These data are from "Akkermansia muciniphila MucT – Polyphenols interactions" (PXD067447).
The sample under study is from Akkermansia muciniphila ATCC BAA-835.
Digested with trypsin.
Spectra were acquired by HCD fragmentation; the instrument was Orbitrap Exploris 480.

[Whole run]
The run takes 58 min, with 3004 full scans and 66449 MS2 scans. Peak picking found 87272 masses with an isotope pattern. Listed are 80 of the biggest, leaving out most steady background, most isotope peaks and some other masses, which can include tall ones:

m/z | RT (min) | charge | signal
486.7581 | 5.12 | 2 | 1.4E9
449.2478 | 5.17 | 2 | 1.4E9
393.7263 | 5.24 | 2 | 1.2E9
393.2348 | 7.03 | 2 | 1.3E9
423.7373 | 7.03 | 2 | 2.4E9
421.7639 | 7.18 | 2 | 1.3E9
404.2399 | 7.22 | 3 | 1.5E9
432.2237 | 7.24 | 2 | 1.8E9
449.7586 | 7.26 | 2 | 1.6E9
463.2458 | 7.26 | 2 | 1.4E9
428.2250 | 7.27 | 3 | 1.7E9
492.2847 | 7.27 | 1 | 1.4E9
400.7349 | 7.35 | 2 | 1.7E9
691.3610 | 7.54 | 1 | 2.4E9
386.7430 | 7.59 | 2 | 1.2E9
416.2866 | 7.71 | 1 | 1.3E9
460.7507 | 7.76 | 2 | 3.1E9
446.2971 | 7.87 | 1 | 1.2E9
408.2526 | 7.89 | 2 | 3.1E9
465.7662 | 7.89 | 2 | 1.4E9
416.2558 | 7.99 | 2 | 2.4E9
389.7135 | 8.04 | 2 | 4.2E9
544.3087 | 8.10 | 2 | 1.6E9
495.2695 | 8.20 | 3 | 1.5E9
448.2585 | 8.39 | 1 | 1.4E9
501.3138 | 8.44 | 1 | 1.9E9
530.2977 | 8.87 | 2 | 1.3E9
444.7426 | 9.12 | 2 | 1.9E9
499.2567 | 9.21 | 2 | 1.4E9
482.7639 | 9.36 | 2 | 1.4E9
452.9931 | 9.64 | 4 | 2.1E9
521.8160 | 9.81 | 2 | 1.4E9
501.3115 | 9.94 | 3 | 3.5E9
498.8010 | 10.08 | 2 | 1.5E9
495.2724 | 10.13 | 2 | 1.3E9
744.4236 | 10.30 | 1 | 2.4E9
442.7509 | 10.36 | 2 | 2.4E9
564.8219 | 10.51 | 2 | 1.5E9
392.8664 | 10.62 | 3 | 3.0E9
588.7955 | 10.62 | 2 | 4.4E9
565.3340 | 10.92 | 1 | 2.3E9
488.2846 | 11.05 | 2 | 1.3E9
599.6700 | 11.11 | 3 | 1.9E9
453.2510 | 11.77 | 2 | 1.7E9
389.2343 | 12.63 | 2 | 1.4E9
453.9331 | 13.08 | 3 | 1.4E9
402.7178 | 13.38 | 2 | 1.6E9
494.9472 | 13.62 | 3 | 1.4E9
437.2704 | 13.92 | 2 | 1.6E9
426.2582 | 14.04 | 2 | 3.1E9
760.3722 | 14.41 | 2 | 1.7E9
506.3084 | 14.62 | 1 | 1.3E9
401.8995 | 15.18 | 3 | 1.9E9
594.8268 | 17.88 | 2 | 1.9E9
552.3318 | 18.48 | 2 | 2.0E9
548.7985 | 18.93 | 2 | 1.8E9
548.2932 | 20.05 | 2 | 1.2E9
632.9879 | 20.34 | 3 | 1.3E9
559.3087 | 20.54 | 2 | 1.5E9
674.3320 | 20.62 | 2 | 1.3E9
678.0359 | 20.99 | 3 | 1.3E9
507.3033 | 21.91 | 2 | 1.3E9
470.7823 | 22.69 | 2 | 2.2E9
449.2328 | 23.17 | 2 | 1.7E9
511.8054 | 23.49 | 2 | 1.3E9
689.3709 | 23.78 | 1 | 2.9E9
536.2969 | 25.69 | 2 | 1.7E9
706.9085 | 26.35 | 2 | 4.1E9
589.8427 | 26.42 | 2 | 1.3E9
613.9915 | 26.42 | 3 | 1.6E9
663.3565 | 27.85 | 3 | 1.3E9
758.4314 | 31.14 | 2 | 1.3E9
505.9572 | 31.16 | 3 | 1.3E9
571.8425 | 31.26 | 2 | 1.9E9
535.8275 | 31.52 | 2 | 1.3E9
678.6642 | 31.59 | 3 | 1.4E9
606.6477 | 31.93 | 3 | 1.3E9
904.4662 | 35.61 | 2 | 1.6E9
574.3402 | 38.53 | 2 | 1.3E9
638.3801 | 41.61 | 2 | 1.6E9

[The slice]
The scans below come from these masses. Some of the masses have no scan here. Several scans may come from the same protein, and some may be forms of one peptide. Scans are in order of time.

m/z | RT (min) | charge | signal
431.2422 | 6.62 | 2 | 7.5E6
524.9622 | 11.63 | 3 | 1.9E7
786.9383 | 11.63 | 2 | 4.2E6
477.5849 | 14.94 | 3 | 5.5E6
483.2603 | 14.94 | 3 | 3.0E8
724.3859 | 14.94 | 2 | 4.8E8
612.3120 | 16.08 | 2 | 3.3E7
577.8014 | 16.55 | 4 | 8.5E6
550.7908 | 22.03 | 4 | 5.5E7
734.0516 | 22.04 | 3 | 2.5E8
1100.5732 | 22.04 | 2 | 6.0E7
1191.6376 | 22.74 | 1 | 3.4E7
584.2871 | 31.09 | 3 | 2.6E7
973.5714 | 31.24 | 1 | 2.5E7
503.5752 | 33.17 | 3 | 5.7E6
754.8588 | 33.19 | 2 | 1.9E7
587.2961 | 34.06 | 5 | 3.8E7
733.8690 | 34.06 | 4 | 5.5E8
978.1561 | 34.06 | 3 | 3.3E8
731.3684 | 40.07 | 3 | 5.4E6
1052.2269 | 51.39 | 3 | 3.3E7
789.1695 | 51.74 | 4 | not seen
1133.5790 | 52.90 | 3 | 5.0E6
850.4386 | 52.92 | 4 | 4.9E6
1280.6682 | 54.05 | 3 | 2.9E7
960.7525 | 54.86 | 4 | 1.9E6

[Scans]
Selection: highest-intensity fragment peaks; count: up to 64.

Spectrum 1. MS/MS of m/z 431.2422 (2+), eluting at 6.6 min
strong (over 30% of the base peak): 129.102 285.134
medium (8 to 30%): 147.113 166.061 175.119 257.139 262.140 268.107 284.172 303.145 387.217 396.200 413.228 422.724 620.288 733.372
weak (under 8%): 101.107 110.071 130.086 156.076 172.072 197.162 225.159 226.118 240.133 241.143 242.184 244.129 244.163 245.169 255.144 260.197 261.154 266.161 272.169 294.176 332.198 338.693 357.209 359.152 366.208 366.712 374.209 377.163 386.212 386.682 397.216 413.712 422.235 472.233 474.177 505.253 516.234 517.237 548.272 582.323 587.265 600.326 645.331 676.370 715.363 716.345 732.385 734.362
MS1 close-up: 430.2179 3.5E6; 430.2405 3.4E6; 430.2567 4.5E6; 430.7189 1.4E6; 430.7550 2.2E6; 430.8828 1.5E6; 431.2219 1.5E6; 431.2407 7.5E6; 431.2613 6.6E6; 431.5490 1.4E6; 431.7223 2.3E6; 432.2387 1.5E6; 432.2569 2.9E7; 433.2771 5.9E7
Peak labels:
a1: 101.107
y1-H2O: 129.102
y1-NH3: 130.086
y1: 147.113
b2-NH3: 225.159
b2: 242.184
y2-H2O: 244.129
y2: 262.140
b3: 357.209
y3-H2O: 359.152
y3: 377.163
precursor-H2O(2+): 422.235
precursor-NH3(2+): 422.724
int. DKDD: 474.177
y4: 505.253
b5-H2O: 582.323
b5: 600.326
y5: 620.288
b6: 715.363
y6-NH3: 716.345
y6: 733.372
Putative peptide: KLDKDDK
Chance of being right: 0.90
Other contenders: none close

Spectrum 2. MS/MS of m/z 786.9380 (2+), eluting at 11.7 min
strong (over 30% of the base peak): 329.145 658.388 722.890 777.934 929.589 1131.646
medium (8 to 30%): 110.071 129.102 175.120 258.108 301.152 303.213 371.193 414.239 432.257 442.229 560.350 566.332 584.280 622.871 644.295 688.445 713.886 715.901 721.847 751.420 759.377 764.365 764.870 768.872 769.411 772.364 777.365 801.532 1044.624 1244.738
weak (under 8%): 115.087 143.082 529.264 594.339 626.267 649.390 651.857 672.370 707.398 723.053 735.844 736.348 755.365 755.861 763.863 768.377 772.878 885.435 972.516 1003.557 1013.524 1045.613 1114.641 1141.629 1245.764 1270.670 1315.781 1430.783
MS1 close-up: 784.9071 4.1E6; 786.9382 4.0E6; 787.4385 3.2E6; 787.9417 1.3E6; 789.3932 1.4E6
Peak labels:
a2: 115.087
y1-H2O: 129.102
b2: 143.082
b3: 258.108
a4: 301.152
y2: 303.213
b4: 329.145
int. ADAL: 371.193
y3: 432.257
b5: 442.229
b6: 529.264
y4: 560.350
y9(2+): 566.332
y10(2+): 622.871
b7: 644.295
y11-H2O(2+): 649.390
y11(2+): 658.388
y5: 688.445
y12-NH3(2+): 707.398
b13(2+): 713.886
y12(2+): 715.901
y13(2+): 751.420
precursor-H2O(2+): 777.934
y6: 801.532
b9: 885.435
y7: 929.589
b10: 1013.524
y8: 1044.624
y9: 1131.646
b11: 1141.629
y10: 1244.738
b12: 1270.670
y11: 1315.781
y12: 1430.783
Putative peptide: AADALSDQLKKERK
Chance of being right: 0.99
Other contenders: none close

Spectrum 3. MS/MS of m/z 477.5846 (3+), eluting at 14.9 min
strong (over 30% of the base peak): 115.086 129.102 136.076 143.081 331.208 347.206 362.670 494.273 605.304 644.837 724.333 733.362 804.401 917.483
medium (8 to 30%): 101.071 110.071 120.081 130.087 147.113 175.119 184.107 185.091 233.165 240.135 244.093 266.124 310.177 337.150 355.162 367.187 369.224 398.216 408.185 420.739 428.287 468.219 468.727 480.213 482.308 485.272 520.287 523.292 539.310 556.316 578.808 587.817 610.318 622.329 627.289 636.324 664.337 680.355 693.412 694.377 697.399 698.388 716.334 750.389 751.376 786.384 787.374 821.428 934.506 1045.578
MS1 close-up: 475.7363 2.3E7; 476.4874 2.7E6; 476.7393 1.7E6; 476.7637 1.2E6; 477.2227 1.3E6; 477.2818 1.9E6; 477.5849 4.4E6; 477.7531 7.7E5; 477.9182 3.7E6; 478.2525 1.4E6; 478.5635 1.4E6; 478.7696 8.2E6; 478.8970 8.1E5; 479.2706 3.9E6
Peak labels: no ion series assigned
Putative peptide: no confident match

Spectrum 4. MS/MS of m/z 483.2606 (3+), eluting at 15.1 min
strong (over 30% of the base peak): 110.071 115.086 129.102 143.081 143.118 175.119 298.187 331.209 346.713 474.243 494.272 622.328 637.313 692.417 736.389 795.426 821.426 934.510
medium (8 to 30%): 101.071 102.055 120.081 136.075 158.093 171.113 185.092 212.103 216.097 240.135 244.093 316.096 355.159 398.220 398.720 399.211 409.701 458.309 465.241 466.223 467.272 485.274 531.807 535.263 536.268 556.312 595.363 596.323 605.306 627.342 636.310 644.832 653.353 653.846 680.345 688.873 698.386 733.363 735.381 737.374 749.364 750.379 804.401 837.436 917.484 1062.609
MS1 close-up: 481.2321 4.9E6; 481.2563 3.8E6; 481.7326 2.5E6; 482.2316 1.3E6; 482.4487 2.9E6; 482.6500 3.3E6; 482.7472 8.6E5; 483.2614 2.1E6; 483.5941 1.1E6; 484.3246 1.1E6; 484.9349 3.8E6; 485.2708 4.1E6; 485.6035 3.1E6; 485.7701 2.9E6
Peak labels:
Imm-Q: 101.071
Imm-E: 102.055
a2: 115.086
Imm-Y: 136.075
b2: 143.081
y1-NH3: 158.093
y1: 175.119
int. NE-CO: 216.097
int. NE: 244.093
y3: 331.209
int. NEKL: 485.274
y4: 494.272
y9(2+): 531.807
y10(2+): 596.323
y5-NH3: 605.306
y5: 622.328
b6: 627.342
y11-NH3(2+): 644.832
y11(2+): 653.353
y12-NH3(2+): 680.345
y12(2+): 688.873
b7: 698.386
y6-NH3: 733.363
y6: 750.379
y7-NH3: 804.401
y7: 821.426
y8-NH3: 917.484
y8: 934.510
y9: 1062.609
Putative peptide: AANEKLAQQYGVR
Chance of being right: 0.99
Other contenders: none close

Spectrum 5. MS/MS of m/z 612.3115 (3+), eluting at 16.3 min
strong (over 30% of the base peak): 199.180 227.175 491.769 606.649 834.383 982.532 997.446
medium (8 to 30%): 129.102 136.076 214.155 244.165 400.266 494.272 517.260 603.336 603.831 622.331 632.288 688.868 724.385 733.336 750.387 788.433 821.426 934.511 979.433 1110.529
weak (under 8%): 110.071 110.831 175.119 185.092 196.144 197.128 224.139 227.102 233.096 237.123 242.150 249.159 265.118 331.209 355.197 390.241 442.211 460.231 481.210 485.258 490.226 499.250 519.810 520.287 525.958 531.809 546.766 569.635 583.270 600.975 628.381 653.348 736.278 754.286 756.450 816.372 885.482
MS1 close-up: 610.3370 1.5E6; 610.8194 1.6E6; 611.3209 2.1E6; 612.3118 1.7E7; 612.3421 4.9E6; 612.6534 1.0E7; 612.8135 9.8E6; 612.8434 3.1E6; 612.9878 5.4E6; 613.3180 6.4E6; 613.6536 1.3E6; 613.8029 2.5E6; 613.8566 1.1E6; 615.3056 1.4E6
Peak labels: no ion series assigned
Putative peptide: no reliable match

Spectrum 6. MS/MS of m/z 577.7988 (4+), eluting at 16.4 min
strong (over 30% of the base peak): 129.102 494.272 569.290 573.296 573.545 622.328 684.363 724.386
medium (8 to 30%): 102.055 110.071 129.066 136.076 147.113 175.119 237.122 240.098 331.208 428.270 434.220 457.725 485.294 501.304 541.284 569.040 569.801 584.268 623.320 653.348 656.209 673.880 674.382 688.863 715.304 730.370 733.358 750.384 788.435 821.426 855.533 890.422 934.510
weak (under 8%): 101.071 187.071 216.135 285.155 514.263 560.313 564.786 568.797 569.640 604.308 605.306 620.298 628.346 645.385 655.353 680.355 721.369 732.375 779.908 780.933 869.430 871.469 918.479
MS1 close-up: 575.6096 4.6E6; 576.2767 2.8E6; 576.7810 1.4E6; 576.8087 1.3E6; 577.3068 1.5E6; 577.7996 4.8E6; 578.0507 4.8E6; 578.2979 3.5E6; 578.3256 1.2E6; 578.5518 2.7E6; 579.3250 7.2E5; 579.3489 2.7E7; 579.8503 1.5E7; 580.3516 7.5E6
Compared with scan 4, this peptide measures about 860.41 Da heavier. Shared peaks include scan 4's y3, y4, y5, y6, y7, y8, y11(2+) and y12(2+).
Peak labels:
Imm-Q: 101.071
a1: 102.055
Imm-Y: 136.076
y1: 175.119
int. SK: 216.135
b4(2+): 237.122
b2-H2O: 240.098
y3: 331.208
b8-H2O(2+): 457.725
y4: 494.272
y15(3+): 569.640
precursor-H2O(4+): 573.296
precursor-NH3(4+): 573.545
b5-H2O: 584.268
y5-NH3: 605.306
y5: 622.328
y11(2+): 653.348
y17(3+): 655.353
y12-NH3(2+): 680.355
y18(3+): 684.363
y12(2+): 688.863
b6-H2O: 715.304
y13(2+): 724.386
y6-NH3: 733.358
y6: 750.384
b14(2+): 779.908
y14(2+): 788.435
y7: 821.426
y16(2+): 918.479
y8: 934.510
Putative peptide: EQSKEMKAANEKLAQQYGVR
Chance of being right: 0.99
Other contenders: none close

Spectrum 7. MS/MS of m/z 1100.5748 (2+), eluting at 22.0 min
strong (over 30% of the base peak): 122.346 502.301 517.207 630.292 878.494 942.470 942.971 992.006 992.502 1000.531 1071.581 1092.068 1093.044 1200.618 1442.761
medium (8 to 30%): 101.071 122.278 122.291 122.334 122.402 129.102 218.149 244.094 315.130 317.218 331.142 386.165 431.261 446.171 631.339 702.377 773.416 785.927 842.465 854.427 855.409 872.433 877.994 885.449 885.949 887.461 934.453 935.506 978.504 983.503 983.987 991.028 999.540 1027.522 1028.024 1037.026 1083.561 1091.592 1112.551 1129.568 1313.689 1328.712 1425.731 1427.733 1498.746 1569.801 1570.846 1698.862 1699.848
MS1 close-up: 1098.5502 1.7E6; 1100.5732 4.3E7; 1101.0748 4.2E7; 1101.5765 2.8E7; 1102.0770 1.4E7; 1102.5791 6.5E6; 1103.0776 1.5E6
Peak labels:
Imm-Q: 101.071
y1-H2O: 129.102
y2: 218.149
int. QD: 244.094
int. QDA: 315.130
y3: 317.218
b3: 331.142
int. NAAE: 386.165
y4: 431.261
b4: 446.171
y5: 502.301
b5: 517.207
b6: 630.292
y6: 631.339
y7: 702.377
y8: 773.416
y15(2+): 785.927
y16(2+): 842.465
b8-H2O: 854.427
b8-NH3: 855.409
b8: 872.433
y17(2+): 877.994
y17(2+) isotope: 878.494
b17(2+): 885.449
b17(2+) isotope: 885.949
y9: 887.461
y18(2+): 935.506
b18(2+): 942.470
b18(2+) isotope: 942.971
b9-NH3: 983.503
y19-NH3(2+): 991.028
b19(2+): 992.006
b19(2+) isotope: 992.502
y19(2+): 999.540
b9: 1000.531
b20(2+): 1027.522
b20(2+) isotope: 1028.024
y11: 1071.581
precursor-NH3(2+): 1092.068
b10-NH3: 1112.551
b10: 1129.568
b11: 1200.618
b12: 1313.689
y13: 1328.712
y14-NH3: 1425.731
b13: 1427.733
y14: 1442.761
b14: 1498.746
b15: 1569.801
y15: 1570.846
b16: 1698.862
Putative peptide: AMQDALKNKEALNAAEANVAK
Chance of being right: 0.99
Other contenders: none close

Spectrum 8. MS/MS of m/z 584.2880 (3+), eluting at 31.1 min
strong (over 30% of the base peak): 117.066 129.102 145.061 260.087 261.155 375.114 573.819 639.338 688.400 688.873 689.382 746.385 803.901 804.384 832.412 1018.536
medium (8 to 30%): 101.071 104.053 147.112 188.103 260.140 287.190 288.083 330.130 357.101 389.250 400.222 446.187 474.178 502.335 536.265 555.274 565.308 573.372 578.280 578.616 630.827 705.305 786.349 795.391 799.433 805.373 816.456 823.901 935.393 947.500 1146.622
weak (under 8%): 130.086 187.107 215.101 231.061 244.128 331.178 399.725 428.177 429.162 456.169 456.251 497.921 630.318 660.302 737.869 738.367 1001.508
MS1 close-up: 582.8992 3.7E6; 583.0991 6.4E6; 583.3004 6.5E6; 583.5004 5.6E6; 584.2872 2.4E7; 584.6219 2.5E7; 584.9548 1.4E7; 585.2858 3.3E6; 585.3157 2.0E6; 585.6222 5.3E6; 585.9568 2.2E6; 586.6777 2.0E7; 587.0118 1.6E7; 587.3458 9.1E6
Peak labels:
Imm-Q: 101.071
Imm-M: 104.053
a2: 117.066
y1-H2O: 129.102
y1-NH3: 130.086
b2: 145.061
y1: 147.112
int. DV-CO: 187.107
int. DV: 215.101
int. DD: 231.061
y2-NH3: 244.128
b3: 260.087
int. MK: 260.140
y2: 261.155
y5(2+): 287.190
int. GDD: 288.083
int. DDV: 330.130
int. MKA: 331.178
b4-H2O: 357.101
b4: 375.114
y3: 389.250
y7-H2O(2+): 399.725
y7-NH3(2+): 400.222
a5: 446.187
b5-H2O: 456.169
b5: 474.178
y4: 502.335
y14(3+): 536.265
y15(3+): 555.274
y10-NH3(2+): 565.308
y5: 573.372
y10(2+): 573.819
precursor-H2O(3+): 578.280
precursor-NH3(3+): 578.616
y11-NH3(2+): 630.827
y11(2+): 639.338
y6: 688.400
y12(2+): 688.873
y13-NH3(2+): 737.869
y13-NH3(2+) isotope: 738.367
y13(2+): 746.385
b8-H2O: 786.349
y14-NH3(2+): 795.391
y7-NH3: 799.433
y14(2+): 803.901
y7: 816.456
y15-NH3(2+): 823.901
y15(2+): 832.412
b9: 935.393
y8: 947.500
y9-NH3: 1001.508
y9: 1018.536
y10: 1146.622
Putative peptide: SGDDVMKAMQDALKNK
Chance of being right: 0.99
Other contenders: none close

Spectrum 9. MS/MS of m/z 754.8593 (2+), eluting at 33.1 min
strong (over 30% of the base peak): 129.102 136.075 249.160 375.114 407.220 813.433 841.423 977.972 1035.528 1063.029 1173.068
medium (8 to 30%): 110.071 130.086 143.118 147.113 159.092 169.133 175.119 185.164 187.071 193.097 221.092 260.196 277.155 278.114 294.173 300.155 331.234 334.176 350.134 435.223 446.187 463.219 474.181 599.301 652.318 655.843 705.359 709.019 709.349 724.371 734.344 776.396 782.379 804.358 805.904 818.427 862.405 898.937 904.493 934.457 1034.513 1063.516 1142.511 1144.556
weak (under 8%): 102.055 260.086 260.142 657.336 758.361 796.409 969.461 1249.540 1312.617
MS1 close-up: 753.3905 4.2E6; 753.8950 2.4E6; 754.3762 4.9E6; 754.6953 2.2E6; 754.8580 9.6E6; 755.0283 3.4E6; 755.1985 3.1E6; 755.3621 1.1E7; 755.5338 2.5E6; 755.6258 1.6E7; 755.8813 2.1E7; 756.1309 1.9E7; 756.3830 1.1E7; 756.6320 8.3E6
Against scan 8, the neutral mass is about 242.14 Da lighter. Recurring here: that scan's b3, b4, b5 and y1. Moved by the same mass: scan 8's y4 to 260.196 (y2 here), y5 to 331.234 (y3 here), y8 to 705.359 (y6 here), y9 to 776.396 (y7 here), y10 to 904.493 (y8 here).
Peak labels:
y1-H2O: 129.102
y1-NH3: 130.086
y1: 147.113
b3: 260.086
y2: 260.196
y3: 331.234
b4: 375.114
a5: 446.187
b5: 474.181
y6: 705.359
y7: 776.396
b8: 804.358
y8: 904.493
y9: 1035.528
Putative peptide: SGDDVMKAMQDALK
Chance of being right: 0.99
Other contenders: none close

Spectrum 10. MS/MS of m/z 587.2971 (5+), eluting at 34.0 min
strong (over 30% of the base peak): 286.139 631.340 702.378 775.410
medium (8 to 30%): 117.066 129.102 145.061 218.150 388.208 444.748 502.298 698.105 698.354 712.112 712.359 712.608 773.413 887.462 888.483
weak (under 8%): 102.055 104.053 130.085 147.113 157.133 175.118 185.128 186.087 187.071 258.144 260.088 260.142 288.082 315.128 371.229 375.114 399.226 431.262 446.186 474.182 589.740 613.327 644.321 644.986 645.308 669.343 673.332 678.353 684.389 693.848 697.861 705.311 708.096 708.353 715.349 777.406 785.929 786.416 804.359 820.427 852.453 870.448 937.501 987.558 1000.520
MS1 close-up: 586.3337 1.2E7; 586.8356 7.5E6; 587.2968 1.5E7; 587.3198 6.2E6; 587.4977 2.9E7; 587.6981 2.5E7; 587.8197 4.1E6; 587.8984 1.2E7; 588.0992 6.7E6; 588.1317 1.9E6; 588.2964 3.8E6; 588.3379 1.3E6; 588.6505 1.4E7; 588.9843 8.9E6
Compared with scan 7, this peptide measures about 732.31 Da heavier. Recurring here: that scan's y2, y4, y5, y6, y7, y8, y9 and y15(2+).
Peak labels:
Imm-E: 102.055
Imm-M: 104.053
a2: 117.066
y1-H2O: 129.102
y1-NH3: 130.085
b2: 145.061
y1: 147.113
y2: 218.150
b3: 260.088
int. GDD: 288.082
int. QDA: 315.128
b4: 375.114
y4: 431.262
a5: 446.186
b5: 474.182
y5: 502.298
b11(2+): 589.740
y6-H2O: 613.327
y6: 631.340
y7: 702.378
y8: 773.413
y15(2+): 785.929
b8: 804.359
y23(3+): 820.427
y9: 887.462
Putative peptide: SGDDVMKAMQDALKNKEALNAAEANVAK
Chance of being right: 0.99
Other contenders: none close

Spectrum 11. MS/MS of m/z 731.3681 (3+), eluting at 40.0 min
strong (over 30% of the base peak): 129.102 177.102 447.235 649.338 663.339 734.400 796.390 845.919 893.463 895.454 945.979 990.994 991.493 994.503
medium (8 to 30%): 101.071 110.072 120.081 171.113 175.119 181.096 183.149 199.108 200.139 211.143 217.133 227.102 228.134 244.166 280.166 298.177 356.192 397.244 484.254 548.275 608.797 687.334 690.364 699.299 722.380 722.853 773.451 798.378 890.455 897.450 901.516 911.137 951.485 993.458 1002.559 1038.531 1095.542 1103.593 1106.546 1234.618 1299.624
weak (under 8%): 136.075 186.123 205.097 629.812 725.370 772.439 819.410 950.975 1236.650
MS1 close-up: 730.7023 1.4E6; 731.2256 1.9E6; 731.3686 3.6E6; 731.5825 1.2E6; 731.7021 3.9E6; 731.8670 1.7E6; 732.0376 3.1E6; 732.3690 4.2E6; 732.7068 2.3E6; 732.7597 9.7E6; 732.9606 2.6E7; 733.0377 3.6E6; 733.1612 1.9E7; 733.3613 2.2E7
Peak labels:
Imm-F: 120.081
int. PT-CO: 171.113
y1: 175.119
a2: 177.102
int. PT-H2O: 181.096
int. GK: 186.123
int. PT: 199.108
b2: 205.097
int. PTV-H2O: 280.166
int. PTV: 298.177
int. PTVV: 397.244
y9(2+): 447.235
b5-H2O: 484.254
y7: 649.338
y20(3+): 663.339
y14(2+): 687.334
y15(2+): 722.853
precursor-H2O(3+): 725.370
y16(2+): 796.390
y17(2+): 845.919
y9: 893.463
y18(2+): 895.454
y19(2+): 945.979
y20(2+): 994.503
y13: 1236.650
b13: 1299.624
Putative peptide: GFPTVVFADASGKPFGGFVGGR plus a sodium ion in place of a proton (+21.982 Da), site not determined
Chance of being right: 0.90
Other contenders: none close

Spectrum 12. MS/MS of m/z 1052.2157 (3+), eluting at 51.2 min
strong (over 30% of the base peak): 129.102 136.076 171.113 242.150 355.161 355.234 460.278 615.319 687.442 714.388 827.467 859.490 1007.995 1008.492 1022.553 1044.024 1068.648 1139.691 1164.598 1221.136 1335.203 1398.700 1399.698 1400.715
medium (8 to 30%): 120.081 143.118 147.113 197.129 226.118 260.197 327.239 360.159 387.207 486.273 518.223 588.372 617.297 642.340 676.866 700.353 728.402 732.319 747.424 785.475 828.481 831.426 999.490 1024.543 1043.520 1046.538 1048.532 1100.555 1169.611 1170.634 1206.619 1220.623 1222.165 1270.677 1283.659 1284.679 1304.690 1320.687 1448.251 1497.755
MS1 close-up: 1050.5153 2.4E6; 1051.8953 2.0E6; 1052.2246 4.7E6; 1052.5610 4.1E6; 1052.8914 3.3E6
Peak labels:
Imm-F: 120.081
y1-H2O: 129.102
Imm-Y: 136.076
a2: 143.118
y1: 147.113
b2: 171.113
b3: 242.150
y2: 260.197
a4: 327.239
b4: 355.234
int. MEV: 360.159
int. AALM: 387.207
y4: 460.278
b5: 486.273
y5: 588.372
b6: 615.319
y11(2+): 642.340
y6: 687.442
b7: 714.388
b8: 827.467
y8: 859.490
y17-H2O(2+): 999.490
y17(2+): 1008.492
y9: 1022.553
precursor-NH3(3+): 1046.538
b10: 1068.648
y19(2+): 1100.555
b11: 1139.691
y20(2+): 1164.598
y10: 1169.611
y21(2+): 1221.136
y22(2+): 1270.677
y11: 1283.659
y23(2+): 1335.203
y12: 1398.700
y12 isotope: 1399.698
y24(2+): 1400.715
b26(2+): 1448.251
y13: 1497.755
Putative peptide: VAALMEVLKLAPQ[+0.9840]EYVDNFYGDVKAEIK
Chance of being right: 0.75
Other contenders: something else (confidence 0.25)

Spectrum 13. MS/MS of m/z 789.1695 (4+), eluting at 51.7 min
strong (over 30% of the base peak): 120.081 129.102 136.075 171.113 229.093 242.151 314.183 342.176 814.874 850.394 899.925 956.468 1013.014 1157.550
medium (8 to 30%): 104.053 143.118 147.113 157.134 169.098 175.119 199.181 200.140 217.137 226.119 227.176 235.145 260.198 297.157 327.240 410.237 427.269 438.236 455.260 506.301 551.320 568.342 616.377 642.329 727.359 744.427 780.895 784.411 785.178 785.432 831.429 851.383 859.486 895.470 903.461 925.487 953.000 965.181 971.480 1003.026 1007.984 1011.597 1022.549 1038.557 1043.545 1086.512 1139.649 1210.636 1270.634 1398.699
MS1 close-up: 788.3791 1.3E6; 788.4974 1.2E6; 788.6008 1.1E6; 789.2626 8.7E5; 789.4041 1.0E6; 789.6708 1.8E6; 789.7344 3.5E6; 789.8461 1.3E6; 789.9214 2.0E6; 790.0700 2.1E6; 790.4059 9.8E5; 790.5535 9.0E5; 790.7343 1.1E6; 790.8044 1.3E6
Peak labels:
Imm-M: 104.053
Imm-F: 120.081
y1-H2O: 129.102
Imm-Y: 136.075
a2: 143.118
y1: 147.113
b2: 171.113
b3: 242.151
y2: 260.198
int. APQ: 297.157
int. LAPQ: 410.237
y11(2+): 642.329
y7-NH3: 785.432
y8: 859.486
y17(2+): 1007.984
y9: 1022.549
y12: 1398.699
Putative peptide: VAALMEVLKLAPQEYVDNFYGDVKAEIK
Chance of being right: 0.90
Other contenders: none close
Likely also present: GGNIILVAGDDAIADMLASRYCK [z=3] - b3 229.093, b4 342.176, b5 455.260, b6 568.342, y6 727.359, y8 971.480, y9 1086.512, y10 1157.550, y11 1270.634

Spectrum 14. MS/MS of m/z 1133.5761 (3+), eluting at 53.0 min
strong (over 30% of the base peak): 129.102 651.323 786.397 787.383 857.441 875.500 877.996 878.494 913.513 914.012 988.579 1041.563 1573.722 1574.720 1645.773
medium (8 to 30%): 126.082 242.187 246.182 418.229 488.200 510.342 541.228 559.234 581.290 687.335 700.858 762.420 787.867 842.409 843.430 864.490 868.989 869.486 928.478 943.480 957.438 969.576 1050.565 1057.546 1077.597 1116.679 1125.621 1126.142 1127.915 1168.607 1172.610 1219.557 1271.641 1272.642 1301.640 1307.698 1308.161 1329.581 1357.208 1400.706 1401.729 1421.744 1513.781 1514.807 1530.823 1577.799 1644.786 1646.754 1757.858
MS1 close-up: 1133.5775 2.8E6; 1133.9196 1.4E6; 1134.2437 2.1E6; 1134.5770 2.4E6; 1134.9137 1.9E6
Peak labels:
y1-H2O: 129.102
int. LK: 242.187
y2: 246.182
y4: 418.229
b5: 488.200
b6-H2O: 541.228
b6: 559.234
y5: 581.290
b13(2+): 651.323
b7: 687.335
b14(2+): 700.858
b8: 786.397
y7: 842.409
b9: 857.441
b17-H2O(2+): 868.989
b17-NH3(2+): 869.486
b17(2+): 877.996
b17(2+) isotope: 878.494
b18(2+): 913.513
b18(2+) isotope: 914.012
b10: 928.478
y16(2+): 943.480
y8: 957.438
b11: 1041.563
precursor-NH3(3+): 1127.915
b12: 1172.610
y10: 1219.557
y22(2+): 1271.641
b13: 1301.640
b14: 1400.706
b15: 1513.781
y13: 1573.722
y13 isotope: 1574.720
y14: 1644.786
y15: 1757.858
Putative peptide: AATDEAKVAALMEVLKLAPQEYVDNFYGDVK
Chance of being right: 0.99
Other contenders: none close

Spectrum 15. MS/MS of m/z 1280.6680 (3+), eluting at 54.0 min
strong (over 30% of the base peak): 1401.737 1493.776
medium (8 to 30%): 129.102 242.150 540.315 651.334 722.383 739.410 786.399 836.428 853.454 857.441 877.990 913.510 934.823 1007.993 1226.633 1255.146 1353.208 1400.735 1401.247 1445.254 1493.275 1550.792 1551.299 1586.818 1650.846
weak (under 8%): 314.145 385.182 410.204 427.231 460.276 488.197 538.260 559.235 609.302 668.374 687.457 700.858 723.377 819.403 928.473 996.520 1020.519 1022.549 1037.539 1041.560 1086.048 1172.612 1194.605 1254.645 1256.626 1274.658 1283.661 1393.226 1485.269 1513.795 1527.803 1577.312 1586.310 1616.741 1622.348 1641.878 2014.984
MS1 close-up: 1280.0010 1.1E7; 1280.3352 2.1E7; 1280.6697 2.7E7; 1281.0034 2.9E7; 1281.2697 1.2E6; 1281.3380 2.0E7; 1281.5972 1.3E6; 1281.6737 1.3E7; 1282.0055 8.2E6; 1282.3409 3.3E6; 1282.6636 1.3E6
Relative to scan 14, this peptide measures about 441.28 Da heavier. The peaks in common include scan 14's b10, b11, b12, b13(2+), b14(2+), b15, b17(2+) and b18(2+). Shifted by that mass: scan 14's y5 to 1022.549 (y9 here), y7 to 1283.661 (y11 here), y13 to 2014.984 (y17 here).
Peak labels:
y1-H2O: 129.102
int. VAA: 242.150
y4: 460.276
b5: 488.197
b6: 559.235
b13(2+): 651.334
b14(2+): 700.858
b8: 786.399
b9: 857.441
b17(2+): 877.990
b18(2+): 913.510
b10: 928.473
y17(2+): 1007.993
y9: 1022.549
b11: 1041.560
b12: 1172.612
precursor-H2O(3+): 1274.658
y11: 1283.661
b15: 1513.795
y27(2+): 1527.803
y28(2+): 1577.312
b16: 1641.878
y17: 2014.984
Putative peptide: AATDEAKVAALMEVLKLAPQEYVDNFYGDVKAEIK
Chance of being right: 0.99
Other contenders: none close

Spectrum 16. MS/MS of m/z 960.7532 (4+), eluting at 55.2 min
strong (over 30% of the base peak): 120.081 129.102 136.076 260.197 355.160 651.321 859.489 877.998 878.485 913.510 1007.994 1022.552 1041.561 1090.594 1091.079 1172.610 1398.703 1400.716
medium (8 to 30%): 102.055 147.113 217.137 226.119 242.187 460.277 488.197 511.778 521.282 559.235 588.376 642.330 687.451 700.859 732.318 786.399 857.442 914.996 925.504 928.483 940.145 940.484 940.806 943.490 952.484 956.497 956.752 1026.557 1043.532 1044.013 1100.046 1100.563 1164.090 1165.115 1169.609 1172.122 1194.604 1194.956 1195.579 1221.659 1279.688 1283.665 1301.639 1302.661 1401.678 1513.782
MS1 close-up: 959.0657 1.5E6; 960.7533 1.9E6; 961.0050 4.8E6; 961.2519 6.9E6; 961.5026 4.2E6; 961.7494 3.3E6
The same neutral mass as scan 15, at another charge. Recurring here: that scan's b14(2+), b15, b17(2+), b18(2+), y4, y9, y11 and y17(2+).
Peak labels:
Imm-E: 102.055
Imm-F: 120.081
y1-H2O: 129.102
Imm-Y: 136.076
y1: 147.113
b3-H2O: 226.119
y2-H2O: 242.187
y2: 260.197
int. PQE: 355.160
y4: 460.277
b5: 488.197
y9(2+): 511.778
b11(2+): 521.282
b6: 559.235
y5: 588.376
y11(2+): 642.330
b13(2+): 651.321
y6: 687.451
b14(2+): 700.859
int. PQEYVD: 732.318
b8: 786.399
b9: 857.442
y8: 859.489
b17(2+): 877.998
b18(2+): 913.510
b10: 928.483
b26(3+): 940.145
b26(3+) isotope: 940.484
precursor-NH3(4+): 956.497
precursor-NH3(4+) isotope: 956.752
y17(2+): 1007.994
y9: 1022.552
b11: 1041.561
b21(2+): 1090.594
y19(2+): 1100.046
y20(2+): 1164.090
y10: 1169.609
b22(2+): 1172.122
b12: 1172.610
b23(2+): 1221.659
y11: 1283.665
b13: 1301.639
y12: 1398.703
b14: 1400.716
b15: 1513.782
Putative peptide: AATDEAKVAALMEVLKLAPQEYVDNFYGDVKAEIK
Chance of being right: 0.99
Other contenders: none close

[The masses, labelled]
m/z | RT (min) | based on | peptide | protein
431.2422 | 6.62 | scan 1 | KLDKDDK | Thioredoxin domain (B2ULU7)
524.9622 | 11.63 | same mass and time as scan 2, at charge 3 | AADALSDQLKKERK | Thioredoxin domain (B2ULU7)
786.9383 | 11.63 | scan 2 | AADALSDQLKKERK | Thioredoxin domain (B2ULU7)
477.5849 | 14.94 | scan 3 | not assigned | -
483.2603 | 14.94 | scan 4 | AANEKLAQQYGVR | Thioredoxin domain (B2ULU7)
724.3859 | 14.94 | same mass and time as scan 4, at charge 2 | AANEKLAQQYGVR | Thioredoxin domain (B2ULU7)
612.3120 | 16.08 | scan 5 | not assigned | -
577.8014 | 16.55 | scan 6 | EQSKEMKAANEKLAQQYGVR | Thioredoxin domain (B2ULU7)
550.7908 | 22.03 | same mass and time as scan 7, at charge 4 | AMQDALKNKEALNAAEANVAK | Thioredoxin domain (B2ULU7)
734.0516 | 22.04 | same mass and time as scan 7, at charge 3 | AMQDALKNKEALNAAEANVAK | Thioredoxin domain (B2ULU7)
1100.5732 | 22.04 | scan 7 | AMQDALKNKEALNAAEANVAK | Thioredoxin domain (B2ULU7)
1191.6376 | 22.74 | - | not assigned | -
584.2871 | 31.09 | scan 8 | SGDDVMKAMQDALKNK | Thioredoxin domain (B2ULU7)
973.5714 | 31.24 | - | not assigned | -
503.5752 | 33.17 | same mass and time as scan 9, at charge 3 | SGDDVMKAMQDALK | Thioredoxin domain (B2ULU7)
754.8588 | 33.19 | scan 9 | SGDDVMKAMQDALK | Thioredoxin domain (B2ULU7)
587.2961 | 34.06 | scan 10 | SGDDVMKAMQDALKNKEALNAAEANVAK | Thioredoxin domain (B2ULU7)
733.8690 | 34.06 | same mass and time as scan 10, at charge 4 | SGDDVMKAMQDALKNKEALNAAEANVAK | Thioredoxin domain (B2ULU7)
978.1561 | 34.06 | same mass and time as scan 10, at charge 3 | SGDDVMKAMQDALKNKEALNAAEANVAK | Thioredoxin domain (B2ULU7)
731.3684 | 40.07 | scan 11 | GFPTVVFADASGKPFGGFVGGR with a sodium ion in place of a proton (+21.982 Da); the site is not settled | Thioredoxin domain (B2ULU7)
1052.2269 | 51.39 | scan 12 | VAALMEVLKLAPQ[+0.9840]EYVDNFYGDVKAEIK (uncertain) | Thioredoxin domain (B2ULU7), if the peptide is right
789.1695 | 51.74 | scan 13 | VAALMEVLKLAPQEYVDNFYGDVKAEIK | Thioredoxin domain (B2ULU7)
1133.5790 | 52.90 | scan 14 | AATDEAKVAALMEVLKLAPQEYVDNFYGDVK | Thioredoxin domain (B2ULU7)
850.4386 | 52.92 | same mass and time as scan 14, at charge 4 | AATDEAKVAALMEVLKLAPQEYVDNFYGDVK | Thioredoxin domain (B2ULU7)
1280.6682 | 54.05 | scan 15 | AATDEAKVAALMEVLKLAPQEYVDNFYGDVKAEIK | Thioredoxin domain (B2ULU7)
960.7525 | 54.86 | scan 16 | AATDEAKVAALMEVLKLAPQEYVDNFYGDVKAEIK | Thioredoxin domain (B2ULU7)

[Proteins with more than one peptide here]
- Scans 1, 2, 4, 6, 7, 8, 9, 10, 11, 13, 14, 15 and 16: 12 peptides of Thioredoxin domain (Amuc_0147, B2ULU7). These scans cover residues 87-198 and 203-216 of its 321 residues. Scan 12 may belong here too.